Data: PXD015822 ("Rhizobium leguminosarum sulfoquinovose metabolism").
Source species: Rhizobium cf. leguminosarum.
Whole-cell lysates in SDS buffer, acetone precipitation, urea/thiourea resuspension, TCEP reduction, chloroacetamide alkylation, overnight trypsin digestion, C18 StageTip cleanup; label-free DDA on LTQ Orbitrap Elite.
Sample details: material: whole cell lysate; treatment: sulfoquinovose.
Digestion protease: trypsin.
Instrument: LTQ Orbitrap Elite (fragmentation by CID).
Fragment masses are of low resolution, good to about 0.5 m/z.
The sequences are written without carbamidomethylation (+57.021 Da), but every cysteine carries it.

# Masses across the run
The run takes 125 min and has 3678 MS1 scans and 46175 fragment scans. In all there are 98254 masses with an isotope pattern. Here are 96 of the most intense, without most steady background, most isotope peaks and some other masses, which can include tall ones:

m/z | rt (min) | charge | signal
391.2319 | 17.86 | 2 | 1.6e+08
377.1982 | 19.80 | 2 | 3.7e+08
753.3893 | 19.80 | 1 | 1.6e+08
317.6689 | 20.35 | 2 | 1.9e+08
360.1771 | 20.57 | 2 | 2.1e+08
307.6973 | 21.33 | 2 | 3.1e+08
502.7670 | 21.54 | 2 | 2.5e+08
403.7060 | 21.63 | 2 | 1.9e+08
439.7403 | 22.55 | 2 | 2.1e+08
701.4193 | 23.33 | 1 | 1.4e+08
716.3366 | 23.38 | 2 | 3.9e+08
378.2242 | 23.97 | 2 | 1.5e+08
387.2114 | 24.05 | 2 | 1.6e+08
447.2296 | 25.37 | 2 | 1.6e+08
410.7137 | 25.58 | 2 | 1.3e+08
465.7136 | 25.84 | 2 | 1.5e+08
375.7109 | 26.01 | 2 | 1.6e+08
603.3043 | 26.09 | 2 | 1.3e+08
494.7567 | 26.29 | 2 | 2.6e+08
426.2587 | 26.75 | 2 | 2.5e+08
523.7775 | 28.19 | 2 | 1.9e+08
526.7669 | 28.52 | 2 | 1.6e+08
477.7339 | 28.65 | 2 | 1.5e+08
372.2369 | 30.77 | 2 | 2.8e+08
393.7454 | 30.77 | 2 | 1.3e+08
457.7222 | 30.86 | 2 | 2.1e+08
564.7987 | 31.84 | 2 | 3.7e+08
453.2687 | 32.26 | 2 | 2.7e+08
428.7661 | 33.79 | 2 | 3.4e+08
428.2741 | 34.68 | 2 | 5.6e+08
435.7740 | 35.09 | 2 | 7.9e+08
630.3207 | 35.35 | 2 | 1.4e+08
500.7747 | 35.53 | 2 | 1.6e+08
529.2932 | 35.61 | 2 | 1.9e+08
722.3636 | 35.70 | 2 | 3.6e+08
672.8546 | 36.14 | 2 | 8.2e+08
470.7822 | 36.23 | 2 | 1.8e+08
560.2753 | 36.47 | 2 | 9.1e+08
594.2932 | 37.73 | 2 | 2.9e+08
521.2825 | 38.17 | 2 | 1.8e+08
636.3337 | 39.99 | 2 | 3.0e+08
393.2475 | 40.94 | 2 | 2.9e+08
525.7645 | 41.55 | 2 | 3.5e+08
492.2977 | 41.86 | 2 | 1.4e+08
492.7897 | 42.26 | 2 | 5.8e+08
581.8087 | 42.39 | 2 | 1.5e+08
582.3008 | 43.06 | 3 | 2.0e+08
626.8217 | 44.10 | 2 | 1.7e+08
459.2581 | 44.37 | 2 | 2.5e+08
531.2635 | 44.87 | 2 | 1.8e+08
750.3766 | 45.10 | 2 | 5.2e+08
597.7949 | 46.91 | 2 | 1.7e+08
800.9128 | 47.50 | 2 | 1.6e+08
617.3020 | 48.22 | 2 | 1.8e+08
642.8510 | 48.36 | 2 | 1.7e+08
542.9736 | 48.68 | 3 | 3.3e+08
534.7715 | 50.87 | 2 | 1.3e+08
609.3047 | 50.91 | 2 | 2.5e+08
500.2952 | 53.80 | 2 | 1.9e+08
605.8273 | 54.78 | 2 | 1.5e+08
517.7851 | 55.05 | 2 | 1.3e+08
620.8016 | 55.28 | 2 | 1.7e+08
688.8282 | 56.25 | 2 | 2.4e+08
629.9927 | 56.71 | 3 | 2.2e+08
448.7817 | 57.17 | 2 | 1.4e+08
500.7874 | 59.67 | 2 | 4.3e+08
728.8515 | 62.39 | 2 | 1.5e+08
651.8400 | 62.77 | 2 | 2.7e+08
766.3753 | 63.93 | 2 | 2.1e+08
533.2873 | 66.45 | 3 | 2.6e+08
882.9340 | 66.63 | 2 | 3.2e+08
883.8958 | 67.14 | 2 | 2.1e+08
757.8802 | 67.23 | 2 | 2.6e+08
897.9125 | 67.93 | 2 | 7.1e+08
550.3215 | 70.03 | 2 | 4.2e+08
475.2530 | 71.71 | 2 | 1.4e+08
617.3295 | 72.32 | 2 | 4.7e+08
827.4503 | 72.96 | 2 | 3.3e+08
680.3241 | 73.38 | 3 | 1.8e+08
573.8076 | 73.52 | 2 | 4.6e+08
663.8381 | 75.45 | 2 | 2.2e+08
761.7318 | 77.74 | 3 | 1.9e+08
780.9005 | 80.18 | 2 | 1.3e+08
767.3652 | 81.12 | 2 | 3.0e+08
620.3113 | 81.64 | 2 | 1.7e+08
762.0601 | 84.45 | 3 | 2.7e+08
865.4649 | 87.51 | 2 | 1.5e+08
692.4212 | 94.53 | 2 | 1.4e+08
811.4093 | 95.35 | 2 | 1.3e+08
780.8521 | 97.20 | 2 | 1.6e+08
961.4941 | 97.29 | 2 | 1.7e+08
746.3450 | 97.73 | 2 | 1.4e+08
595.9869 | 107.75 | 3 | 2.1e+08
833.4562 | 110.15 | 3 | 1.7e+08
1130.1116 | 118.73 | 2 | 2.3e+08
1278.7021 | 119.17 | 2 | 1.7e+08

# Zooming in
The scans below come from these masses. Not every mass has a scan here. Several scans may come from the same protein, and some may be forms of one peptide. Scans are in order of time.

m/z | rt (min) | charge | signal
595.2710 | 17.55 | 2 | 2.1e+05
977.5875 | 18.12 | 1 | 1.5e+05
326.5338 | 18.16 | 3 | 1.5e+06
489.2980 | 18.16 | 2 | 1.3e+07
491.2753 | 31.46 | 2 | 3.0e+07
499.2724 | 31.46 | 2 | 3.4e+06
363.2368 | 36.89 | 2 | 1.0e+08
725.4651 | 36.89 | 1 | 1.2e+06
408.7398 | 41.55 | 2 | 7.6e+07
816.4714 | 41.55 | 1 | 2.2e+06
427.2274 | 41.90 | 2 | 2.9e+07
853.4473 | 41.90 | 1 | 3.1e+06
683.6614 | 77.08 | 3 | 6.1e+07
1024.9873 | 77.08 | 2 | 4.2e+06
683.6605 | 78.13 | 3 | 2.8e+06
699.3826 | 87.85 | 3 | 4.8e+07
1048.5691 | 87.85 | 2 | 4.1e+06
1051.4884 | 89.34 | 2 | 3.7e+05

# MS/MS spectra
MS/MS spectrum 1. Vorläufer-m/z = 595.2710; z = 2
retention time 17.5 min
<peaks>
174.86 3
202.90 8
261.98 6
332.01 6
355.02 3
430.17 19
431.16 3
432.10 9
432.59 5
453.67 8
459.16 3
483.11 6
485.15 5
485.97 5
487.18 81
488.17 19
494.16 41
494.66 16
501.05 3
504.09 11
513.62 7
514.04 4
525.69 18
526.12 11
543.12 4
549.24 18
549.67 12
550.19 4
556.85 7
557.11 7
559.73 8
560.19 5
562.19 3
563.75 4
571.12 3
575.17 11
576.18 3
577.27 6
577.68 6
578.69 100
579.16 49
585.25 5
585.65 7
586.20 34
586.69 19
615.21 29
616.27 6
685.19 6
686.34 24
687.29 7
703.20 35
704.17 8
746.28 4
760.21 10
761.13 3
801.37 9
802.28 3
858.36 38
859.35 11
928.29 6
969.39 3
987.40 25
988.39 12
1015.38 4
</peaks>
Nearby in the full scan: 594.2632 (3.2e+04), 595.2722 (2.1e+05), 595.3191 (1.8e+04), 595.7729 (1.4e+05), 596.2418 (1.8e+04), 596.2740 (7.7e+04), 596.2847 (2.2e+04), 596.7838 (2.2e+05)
Assignments: 261.98 = y2 +SR; 430.17 = y4 +PA; 487.18 = y5 +G; 615.21 = y6 +Q; 686.34 = y7 +A; 801.37 = y8 +D; 858.36 = y9 +G; 987.40 = y10 +E; 494.16 = y10 2+; 559.73 = y11 2+ +M; 202.90 = b2 +AM; 332.01 = b3 +E; 504.09 = b5 +GD; 575.17 = b6 +A; 703.20 = b7 +Q; 760.21 = b8 +G; 928.29 = b10 +PA; 1015.38 = b11 +S; 969.39 = y10-H2O; 557.11 = b6-H2O; 685.19 = b7-H2O; 586.20 = precursor-H2O 2+; 431.16 = y4 isotope; 488.17 = y5 isotope; 576.18 = b6 isotope; 616.27 = y6 isotope; 687.29 = y7 isotope; 704.17 = b7 isotope; 761.13 = b8 isotope; 802.28 = y8 isotope; 859.35 = y9 isotope; 988.39 = y10 isotope
Assignment: AMEGDAQGPASR
Match confidence: very likely, 90%
Not ruled out: nothing close

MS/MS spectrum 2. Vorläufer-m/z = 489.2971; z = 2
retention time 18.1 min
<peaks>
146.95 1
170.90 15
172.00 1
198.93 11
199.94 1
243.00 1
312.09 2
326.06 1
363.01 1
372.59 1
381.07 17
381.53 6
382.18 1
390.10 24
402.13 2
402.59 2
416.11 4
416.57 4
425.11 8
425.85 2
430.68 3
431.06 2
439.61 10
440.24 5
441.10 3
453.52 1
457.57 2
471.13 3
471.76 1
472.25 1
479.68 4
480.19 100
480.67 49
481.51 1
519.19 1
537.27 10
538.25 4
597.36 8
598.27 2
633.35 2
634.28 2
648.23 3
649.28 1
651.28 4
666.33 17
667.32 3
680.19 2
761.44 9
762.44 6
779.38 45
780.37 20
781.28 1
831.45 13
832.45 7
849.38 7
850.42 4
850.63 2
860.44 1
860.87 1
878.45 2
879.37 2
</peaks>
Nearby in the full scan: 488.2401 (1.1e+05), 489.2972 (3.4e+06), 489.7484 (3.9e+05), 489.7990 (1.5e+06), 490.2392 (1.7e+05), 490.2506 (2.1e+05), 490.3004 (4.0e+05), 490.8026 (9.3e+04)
Assignments: 381.07 = y3 +PHK; 537.27 = y4 +R; 666.33 = y5 +E; 779.38 = y6 +I; 390.10 = y6 2+; 878.45 = y7 +V; 439.61 = y7 2+; 198.93 = b2 +VV; 597.36 = b5 +IER; 831.45 = b7 +PH; 648.23 = y5-H2O; 761.44 = y6-H2O; 430.68 = y7-H2O 2+; 480.19 = precursor-H2O 2+; 538.25 = y4 isotope; 598.27 = b5 isotope; 667.32 = y5 isotope; 780.37 = y6 isotope; 832.45 = b7 isotope
Assignment: VVIERPHK
Match confidence: near certain, 99%
Not ruled out: nothing close

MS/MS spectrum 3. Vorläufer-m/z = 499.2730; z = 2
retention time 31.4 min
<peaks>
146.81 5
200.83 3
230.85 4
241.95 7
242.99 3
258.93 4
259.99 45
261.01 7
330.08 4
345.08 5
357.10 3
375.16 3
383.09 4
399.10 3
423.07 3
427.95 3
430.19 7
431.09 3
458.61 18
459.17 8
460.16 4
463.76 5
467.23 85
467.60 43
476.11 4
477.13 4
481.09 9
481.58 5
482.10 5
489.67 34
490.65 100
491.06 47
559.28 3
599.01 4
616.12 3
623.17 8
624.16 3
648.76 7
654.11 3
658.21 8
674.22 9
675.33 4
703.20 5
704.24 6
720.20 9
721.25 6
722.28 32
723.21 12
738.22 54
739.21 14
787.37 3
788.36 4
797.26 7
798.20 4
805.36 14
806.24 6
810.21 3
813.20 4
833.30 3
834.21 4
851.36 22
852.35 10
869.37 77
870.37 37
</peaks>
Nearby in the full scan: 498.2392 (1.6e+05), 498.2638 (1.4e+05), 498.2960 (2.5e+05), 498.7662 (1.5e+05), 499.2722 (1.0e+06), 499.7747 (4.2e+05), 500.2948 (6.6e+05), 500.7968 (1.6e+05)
Assignments: 259.99 = y2 +LK; 476.11 = y4 +SE; 623.17 = y5 +M[+15.9949]; 722.28 = y6 +V; 869.37 = y7 +F; 375.16 = b3 +KFV; 738.22 = b6 +M[+15.9949]SE; 851.36 = b7 +L; 459.17 = y4-NH3; 704.24 = y6-H2O; 357.10 = b3-H2O; 720.20 = b6-H2O; 833.30 = b7-H2O; 490.65 = precursor-H2O 2+; 491.06 = precursor-NH3 2+; 624.16 = y5 isotope; 723.21 = y6 isotope; 739.21 = b6 isotope; 870.37 = y7 isotope
Assignment: KFVM[+15.9949]SELK
Match confidence: near certain, 99%
Not ruled out: nothing close

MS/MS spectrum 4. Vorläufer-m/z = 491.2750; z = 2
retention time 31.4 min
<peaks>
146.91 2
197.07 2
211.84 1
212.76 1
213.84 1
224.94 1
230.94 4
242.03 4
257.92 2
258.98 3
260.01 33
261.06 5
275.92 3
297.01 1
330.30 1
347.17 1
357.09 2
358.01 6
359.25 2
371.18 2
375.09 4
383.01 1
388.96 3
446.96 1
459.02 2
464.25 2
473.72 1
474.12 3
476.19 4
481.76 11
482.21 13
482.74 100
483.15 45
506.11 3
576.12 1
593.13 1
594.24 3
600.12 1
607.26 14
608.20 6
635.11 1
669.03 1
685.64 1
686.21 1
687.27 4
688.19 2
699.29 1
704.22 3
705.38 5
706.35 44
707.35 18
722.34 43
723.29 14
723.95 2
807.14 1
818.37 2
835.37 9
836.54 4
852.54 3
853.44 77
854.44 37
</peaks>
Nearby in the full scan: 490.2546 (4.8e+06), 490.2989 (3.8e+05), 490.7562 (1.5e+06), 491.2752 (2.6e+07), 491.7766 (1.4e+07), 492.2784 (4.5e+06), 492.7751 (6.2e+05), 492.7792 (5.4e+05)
Compared with scan 3, this peptide measures about 16.00 Da lighter. Recurring here: scan 3's b3, y2 and y4. Shifted by that mass: that scan's b6 to 722.34, b7 to 835.37, y5 to 607.26, y6 to 706.35, y7 to 853.44.
Assignments: 260.01 = y2 +LK; 476.19 = y4 +SE; 607.26 = y5 +M; 706.35 = y6 +V; 853.44 = y7 +F; 375.09 = b3 +KFV; 506.11 = b4 +M; 722.34 = b6 +SE; 835.37 = b7 +L; 258.98 = b2-NH3; 704.22 = b6-H2O; 705.38 = b6-NH3; 818.37 = b7-NH3; 482.21 = precursor-H2O 2+; 483.15 = precursor-NH3 2+; 608.20 = y5 isotope; 707.35 = y6 isotope; 723.29 = b6 isotope; 836.54 = b7 isotope; 854.44 = y7 isotope
Assignment: KFVMSELK
Match confidence: near certain, 99%
Not ruled out: nothing close

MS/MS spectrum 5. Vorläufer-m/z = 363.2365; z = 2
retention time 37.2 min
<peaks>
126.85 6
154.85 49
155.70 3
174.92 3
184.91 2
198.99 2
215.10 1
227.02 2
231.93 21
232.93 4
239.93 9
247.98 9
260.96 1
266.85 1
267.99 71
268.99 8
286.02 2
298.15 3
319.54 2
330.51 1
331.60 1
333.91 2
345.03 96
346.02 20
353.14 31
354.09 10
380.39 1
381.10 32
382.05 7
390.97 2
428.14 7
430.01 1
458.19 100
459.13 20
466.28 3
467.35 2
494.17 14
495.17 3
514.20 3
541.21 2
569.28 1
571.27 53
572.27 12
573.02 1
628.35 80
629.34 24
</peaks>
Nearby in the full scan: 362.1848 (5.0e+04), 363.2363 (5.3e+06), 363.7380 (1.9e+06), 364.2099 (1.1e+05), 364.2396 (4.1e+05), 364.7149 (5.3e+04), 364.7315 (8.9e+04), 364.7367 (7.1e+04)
Assignments: 174.92 = y1 +R; 231.93 = y2 +G; 345.03 = y3 +I; 458.19 = y4 +I; 571.27 = y5 +L; 628.35 = y6 +G; 154.85 = b2 +PG; 267.99 = b3 +L; 381.10 = b4 +I; 494.17 = b5 +I; 126.85 = a2; 239.93 = a3; 466.28 = a5; 382.05 = b4 isotope; 459.13 = y4 isotope; 495.17 = b5 isotope; 572.27 = y5 isotope; 629.34 = y6 isotope
Assignment: PGLIIGR
Match confidence: near certain, 99%
Not ruled out: nothing close

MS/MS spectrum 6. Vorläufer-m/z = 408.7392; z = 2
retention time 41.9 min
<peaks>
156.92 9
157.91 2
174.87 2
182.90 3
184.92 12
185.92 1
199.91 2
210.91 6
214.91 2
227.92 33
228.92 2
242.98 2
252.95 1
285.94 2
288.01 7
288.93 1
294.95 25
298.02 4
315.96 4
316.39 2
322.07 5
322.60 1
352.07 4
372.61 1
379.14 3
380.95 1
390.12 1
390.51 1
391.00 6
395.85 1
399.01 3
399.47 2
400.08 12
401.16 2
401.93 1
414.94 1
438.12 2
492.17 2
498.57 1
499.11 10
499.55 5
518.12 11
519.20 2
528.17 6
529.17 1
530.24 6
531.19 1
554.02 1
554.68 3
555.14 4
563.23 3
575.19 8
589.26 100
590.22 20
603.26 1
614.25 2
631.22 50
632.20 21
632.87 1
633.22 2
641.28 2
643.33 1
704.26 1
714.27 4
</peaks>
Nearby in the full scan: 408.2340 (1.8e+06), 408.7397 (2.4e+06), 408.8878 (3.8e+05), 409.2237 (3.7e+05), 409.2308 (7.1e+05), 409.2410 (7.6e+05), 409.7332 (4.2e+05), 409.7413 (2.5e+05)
Assignments: 322.07 = y2 +FR; 379.14 = y3 +G; 589.26 = y5 +PI; 294.95 = y5 2+; 227.92 = b2 +IN; 156.92 = y1-H2O; 210.91 = b2-NH3; 199.91 = a2; 590.22 = y5 isotope
Assignment: INPIGFR
Match confidence: near certain, 99%
Not ruled out: nothing close

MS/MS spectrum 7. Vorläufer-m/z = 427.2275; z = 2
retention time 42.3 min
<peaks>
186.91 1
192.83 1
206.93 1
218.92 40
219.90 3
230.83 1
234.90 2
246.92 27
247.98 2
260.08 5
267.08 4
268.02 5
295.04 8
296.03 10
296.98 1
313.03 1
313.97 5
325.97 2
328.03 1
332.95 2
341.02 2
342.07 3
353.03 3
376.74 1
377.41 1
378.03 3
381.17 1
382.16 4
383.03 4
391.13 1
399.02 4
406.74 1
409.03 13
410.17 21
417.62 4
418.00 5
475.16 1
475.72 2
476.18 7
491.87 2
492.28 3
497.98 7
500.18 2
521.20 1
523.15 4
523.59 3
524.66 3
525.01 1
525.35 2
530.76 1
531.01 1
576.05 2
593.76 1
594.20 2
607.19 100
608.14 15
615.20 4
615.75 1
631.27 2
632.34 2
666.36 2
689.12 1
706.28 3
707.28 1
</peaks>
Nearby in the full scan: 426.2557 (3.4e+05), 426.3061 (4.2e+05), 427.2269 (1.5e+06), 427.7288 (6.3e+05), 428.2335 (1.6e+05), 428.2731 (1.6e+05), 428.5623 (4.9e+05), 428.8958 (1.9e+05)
Relative to scan 4, the neutral mass is about 128.09 Da lighter. The peaks in common include that scan's y2, y4, y5 and y6. Moved by the same mass: scan 4's b3 to 246.92 (b2 here), b4 to 378.03 (b3 here), b6 to 594.20 (b5 here).
Assignments: 260.08 = y2 +LK; 476.18 = y4 +SE; 607.19 = y5 +M; 706.28 = y6 +V; 246.92 = b2 +FV; 378.03 = b3 +M; 594.20 = b5 +SE; 295.04 = y5-H2O 2+; 218.92 = a2; 608.14 = y5 isotope
Assignment: FVMSELK
Match confidence: very likely, 95%
Not ruled out: nothing close

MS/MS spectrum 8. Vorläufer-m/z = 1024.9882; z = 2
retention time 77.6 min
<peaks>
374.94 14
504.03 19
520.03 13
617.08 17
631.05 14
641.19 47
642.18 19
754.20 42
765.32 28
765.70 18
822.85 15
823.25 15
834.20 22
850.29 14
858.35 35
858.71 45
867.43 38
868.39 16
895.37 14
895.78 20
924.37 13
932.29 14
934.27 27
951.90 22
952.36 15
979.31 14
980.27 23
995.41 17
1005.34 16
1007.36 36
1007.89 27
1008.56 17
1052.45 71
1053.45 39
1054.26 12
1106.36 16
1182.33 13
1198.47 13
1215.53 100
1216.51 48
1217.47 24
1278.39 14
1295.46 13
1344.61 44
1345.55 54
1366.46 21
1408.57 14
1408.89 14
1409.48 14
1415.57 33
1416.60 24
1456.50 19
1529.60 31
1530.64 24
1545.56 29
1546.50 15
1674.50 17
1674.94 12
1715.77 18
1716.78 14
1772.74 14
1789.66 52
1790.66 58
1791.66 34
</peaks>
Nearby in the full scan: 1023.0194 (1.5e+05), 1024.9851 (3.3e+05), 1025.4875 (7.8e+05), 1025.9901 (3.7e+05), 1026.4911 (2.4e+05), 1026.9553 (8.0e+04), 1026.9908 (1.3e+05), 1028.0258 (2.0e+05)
Assignments: 504.03 = y4; 641.19 = y5 +H; 754.20 = y6 +L; 867.43 = y7 +L; 995.41 = y8 +Q; 1052.45 = y9 +G; 1215.53 = y10 +Y; 1344.61 = y11 +E; 1415.57 = y12 +A; 1529.60 = y13 +N; 765.32 = y13 2+; 823.25 = y14 2+ +D; 1715.77 = y15 +A; 858.71 = y15 2+; 932.29 = y16 2+ +F; 520.03 = b4; 834.20 = b7 +NAE; 1182.33 = b10 +YGQ; 1295.46 = b11 +L; 1408.57 = b12 +L; 1545.56 = b13 +H; 1674.50 = b14 +E; 1789.66 = b15 +D; 895.37 = b15 2+; 951.90 = b16 2+ +L; 1198.47 = y10-NH3; 617.08 = b5-NH3; 979.31 = b8-H2O; 980.27 = b8-NH3; 1278.39 = b11-NH3; 642.18 = y5 isotope; 868.39 = y7 isotope; 1053.45 = y9 isotope; 1216.51 = y10 isotope; 1416.60 = y12 isotope; 1530.64 = y13 isotope; 1546.50 = b13 isotope; 1716.78 = y15 isotope; 1790.66 = b15 isotope
Assignment: WFADNAEYGQLLHEDLK
Match confidence: near certain, 99%
Not ruled out: nothing close

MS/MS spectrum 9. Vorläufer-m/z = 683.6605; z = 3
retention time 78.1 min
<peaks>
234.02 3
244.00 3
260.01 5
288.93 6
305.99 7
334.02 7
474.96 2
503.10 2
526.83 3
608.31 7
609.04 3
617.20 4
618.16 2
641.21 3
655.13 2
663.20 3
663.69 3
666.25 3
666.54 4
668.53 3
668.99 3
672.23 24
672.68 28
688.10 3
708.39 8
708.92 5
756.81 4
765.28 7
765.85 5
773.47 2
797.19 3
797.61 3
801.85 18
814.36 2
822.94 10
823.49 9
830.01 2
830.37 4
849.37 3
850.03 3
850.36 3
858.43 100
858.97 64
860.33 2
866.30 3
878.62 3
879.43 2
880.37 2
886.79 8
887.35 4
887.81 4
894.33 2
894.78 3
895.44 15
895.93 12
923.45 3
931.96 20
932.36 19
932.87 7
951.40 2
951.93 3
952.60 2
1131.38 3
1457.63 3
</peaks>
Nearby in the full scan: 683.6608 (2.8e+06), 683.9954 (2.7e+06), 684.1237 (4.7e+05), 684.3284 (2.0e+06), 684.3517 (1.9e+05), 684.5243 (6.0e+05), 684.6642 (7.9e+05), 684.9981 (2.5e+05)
Same neutral mass as scan 8, in a different charge state. The peaks in common include scan 8's b15 2+, b16 2+, y5, y14 2+, y15 2+ and y16 2+.
Assignments: 641.21 = y5; 526.83 = y9 2+; 608.31 = y10 2+ +Y; 672.68 = y11 2+ +E; 708.39 = y12 2+ +A; 822.94 = y14 2+ +DN; 858.43 = y15 2+ +A; 931.96 = y16 2+ +F; 334.02 = b2 +WF; 895.44 = b15 2+; 951.93 = b16 2+ +L; 617.20 = b5-NH3
Assignment: WFADNAEYGQLLHEDLK
Match confidence: near certain, 99%
Not ruled out: nothing close

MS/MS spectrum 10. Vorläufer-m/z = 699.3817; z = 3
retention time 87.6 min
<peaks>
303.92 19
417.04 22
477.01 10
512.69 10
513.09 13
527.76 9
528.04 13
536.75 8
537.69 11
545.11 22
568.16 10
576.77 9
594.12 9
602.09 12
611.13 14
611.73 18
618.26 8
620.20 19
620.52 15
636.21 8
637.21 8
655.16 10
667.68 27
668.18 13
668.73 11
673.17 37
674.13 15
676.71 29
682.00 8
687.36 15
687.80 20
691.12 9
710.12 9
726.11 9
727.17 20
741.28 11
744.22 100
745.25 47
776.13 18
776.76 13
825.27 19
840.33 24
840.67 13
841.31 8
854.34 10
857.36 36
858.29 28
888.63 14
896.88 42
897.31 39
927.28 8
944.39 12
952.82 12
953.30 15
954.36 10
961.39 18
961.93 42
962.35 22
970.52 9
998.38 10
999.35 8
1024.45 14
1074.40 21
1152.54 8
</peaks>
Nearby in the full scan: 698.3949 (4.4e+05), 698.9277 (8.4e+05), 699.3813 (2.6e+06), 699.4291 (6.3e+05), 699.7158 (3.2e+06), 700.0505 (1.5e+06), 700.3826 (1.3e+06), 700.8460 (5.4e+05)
Assignments: 303.92 = y2 +ER; 417.04 = y3 +L; 545.11 = y4 +Q; 673.17 = y5 +Q; 744.22 = y6 +A; 857.36 = y7 +I; 944.39 = y8 +S; 536.75 = y9 2+ +Q; 741.28 = b7; 854.34 = b8 +L; 953.30 = b9 +V; 477.01 = b9 2+; 1024.45 = b10 +A; 513.09 = b10 2+; 1152.54 = b11 +Q; 576.77 = b11 2+; 620.20 = b12 2+ +S; 676.71 = b13 2+ +I; 776.76 = b15 2+ +AQ; 896.88 = b17 2+ +QL; 961.93 = b18 2+ +E; 655.16 = y5-H2O; 727.17 = y6-NH3; 840.33 = b16 2+ or y7-NH3; 674.13 = y5 isotope; 745.25 = y6 isotope; 954.36 = b9 isotope
Assignment: KPEVDATLVAQSIAQQLER
Match confidence: near certain, 99%
Not ruled out: nothing close

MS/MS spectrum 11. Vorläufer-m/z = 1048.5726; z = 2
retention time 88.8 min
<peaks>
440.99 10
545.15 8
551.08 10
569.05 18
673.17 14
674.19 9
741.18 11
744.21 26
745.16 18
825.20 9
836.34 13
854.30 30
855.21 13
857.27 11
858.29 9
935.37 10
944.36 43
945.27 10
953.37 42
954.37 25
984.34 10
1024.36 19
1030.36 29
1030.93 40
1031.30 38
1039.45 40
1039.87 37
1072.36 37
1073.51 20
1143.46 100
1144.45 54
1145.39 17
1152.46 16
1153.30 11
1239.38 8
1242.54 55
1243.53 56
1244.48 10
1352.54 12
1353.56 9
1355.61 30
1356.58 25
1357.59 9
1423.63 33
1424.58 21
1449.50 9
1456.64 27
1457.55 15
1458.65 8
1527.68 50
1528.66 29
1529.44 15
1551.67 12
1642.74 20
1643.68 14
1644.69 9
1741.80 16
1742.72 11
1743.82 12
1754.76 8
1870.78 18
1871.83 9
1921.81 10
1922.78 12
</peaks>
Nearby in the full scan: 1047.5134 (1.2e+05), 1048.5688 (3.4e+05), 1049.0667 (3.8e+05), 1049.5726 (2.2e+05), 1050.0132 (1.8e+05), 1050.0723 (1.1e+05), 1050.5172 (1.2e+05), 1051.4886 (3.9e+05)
The same neutral mass as scan 10, in a different charge state. Shared peaks include that scan's b9, b10, b11, y4, y5, y6, y7 and y8.
Assignments: 545.15 = y4; 673.17 = y5 +Q; 744.21 = y6 +A; 857.27 = y7 +I; 944.36 = y8 +S; 1072.36 = y9 +Q; 1143.46 = y10 +A; 1242.54 = y11 +V; 1355.61 = y12 +L; 1456.64 = y13 +T; 1527.68 = y14 +A; 1642.74 = y15 +D; 1741.80 = y16 +V; 1870.78 = y17 +E; 984.34 = y18 2+ +P; 569.05 = b5; 741.18 = b7 +AT; 854.30 = b8 +L; 953.37 = b9 +V; 1024.36 = b10 +A; 1152.46 = b11 +Q; 1239.38 = b12 +S; 1352.54 = b13 +I; 1423.63 = b14 +A; 1551.67 = b15 +Q; 1921.81 = b18 +QLE; 551.08 = b5-H2O; 836.34 = b8-H2O; 935.37 = b9-H2O; 1039.45 = precursor-H2O 2+; 855.21 = b8 isotope; 945.27 = y8 isotope; 954.37 = b9 isotope; 1073.51 = y9 isotope; 1144.45 = y10 isotope; 1153.30 = b11 isotope; 1353.56 = b13 isotope; 1356.58 = y12 isotope; 1424.58 = b14 isotope; 1457.55 = y13 isotope; 1528.66 = y14 isotope; 1643.68 = y15 isotope; 1742.72 = y16 isotope; 1871.83 = y17 isotope; 1922.78 = b18 isotope
Assignment: KPEVDATLVAQSIAQQLER
Match confidence: near certain, 99%
Not ruled out: nothing close

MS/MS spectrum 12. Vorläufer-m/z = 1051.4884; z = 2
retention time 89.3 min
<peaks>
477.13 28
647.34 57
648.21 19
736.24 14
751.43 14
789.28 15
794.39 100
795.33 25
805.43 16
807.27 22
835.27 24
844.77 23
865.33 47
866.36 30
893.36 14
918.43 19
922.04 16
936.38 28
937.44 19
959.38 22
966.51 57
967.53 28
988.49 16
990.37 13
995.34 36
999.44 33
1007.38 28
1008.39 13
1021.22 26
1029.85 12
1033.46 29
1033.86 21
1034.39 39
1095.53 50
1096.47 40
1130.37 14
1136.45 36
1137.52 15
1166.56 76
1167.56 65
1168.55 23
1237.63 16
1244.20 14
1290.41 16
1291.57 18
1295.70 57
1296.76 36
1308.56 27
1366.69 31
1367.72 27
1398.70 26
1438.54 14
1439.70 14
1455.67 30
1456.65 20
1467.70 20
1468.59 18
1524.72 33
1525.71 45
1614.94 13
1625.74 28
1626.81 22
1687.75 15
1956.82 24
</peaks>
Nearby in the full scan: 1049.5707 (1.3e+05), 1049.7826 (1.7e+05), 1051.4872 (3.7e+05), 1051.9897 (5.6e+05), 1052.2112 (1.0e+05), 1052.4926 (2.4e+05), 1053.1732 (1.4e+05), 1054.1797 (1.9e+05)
Assignments: 477.13 = y4; 647.34 = y6 +GI; 794.39 = y7 +F; 865.33 = y8 +A; 966.51 = y9 +T; 1095.53 = y10 +E; 1166.56 = y11 +A; 1295.70 = y12 +E; 1366.69 = y13 +A; 1467.70 = y14 +T; 1524.72 = y15 +G; 1687.75 = y16 +Y; 736.24 = b7; 807.27 = b8 +A; 936.38 = b9 +E; 1007.38 = b10 +A; 1136.45 = b11 +E; 1237.63 = b12 +T; 1308.56 = b13 +A; 1455.67 = b14 +F; 1625.74 = b16 +GI; 789.28 = b8-H2O; 918.43 = b9-H2O; 648.21 = y6 isotope; 795.33 = y7 isotope; 866.36 = y8 isotope; 937.44 = b9 isotope; 967.53 = y9 isotope; 1008.39 = b10 isotope; 1096.47 = y10 isotope; 1137.52 = b11 isotope; 1167.56 = y11 isotope; 1296.76 = y12 isotope; 1367.72 = y13 isotope; 1456.65 = b14 isotope; 1468.59 = y14 isotope; 1626.81 = b16 isotope
Assignment: ADIDYGTAEAETAFGICGIK
Match confidence: near certain, 99%
Not ruled out: nothing close

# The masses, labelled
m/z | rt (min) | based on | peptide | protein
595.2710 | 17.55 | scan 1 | AMEGDAQGPASR | rpsC
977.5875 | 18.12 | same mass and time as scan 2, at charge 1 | VVIERPHK | rpsC
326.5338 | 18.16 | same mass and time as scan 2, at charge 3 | VVIERPHK | rpsC
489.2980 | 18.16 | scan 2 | VVIERPHK | rpsC
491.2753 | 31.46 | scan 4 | KFVMSELK | rpsC
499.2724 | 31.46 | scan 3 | KFVM[+15.9949]SELK | rpsC
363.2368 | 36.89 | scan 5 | PGLIIGR | rpsC
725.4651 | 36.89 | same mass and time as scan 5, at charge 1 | PGLIIGR | rpsC
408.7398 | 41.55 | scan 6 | INPIGFR | rpsC
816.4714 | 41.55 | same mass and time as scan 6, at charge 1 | INPIGFR | rpsC
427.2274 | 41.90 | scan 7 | FVMSELK | rpsC
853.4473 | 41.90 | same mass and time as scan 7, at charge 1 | FVMSELK | rpsC
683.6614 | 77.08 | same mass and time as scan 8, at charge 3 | WFADNAEYGQLLHEDLK | rpsC
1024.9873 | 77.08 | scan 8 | WFADNAEYGQLLHEDLK | rpsC
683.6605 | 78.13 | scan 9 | WFADNAEYGQLLHEDLK | rpsC
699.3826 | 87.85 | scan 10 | KPEVDATLVAQSIAQQLER | rpsC
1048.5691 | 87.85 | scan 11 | KPEVDATLVAQSIAQQLER | rpsC
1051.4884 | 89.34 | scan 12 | ADIDYGTAEAETAFGICGIK | rpsC

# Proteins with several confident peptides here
- Scans 1, 2, 3, 4, 5, 6, 7, 8, 9, 10, 11 and 12: 9 peptides of Small ribosomal subunit protein uS3 (rpsC, B5ZYU1, Rhizobium leguminosarum). These scans cover residues 5-11, 22-38, 41-48, 55-62, 73-79, 108-126, 180-199 and 219-230 of its 243 residues.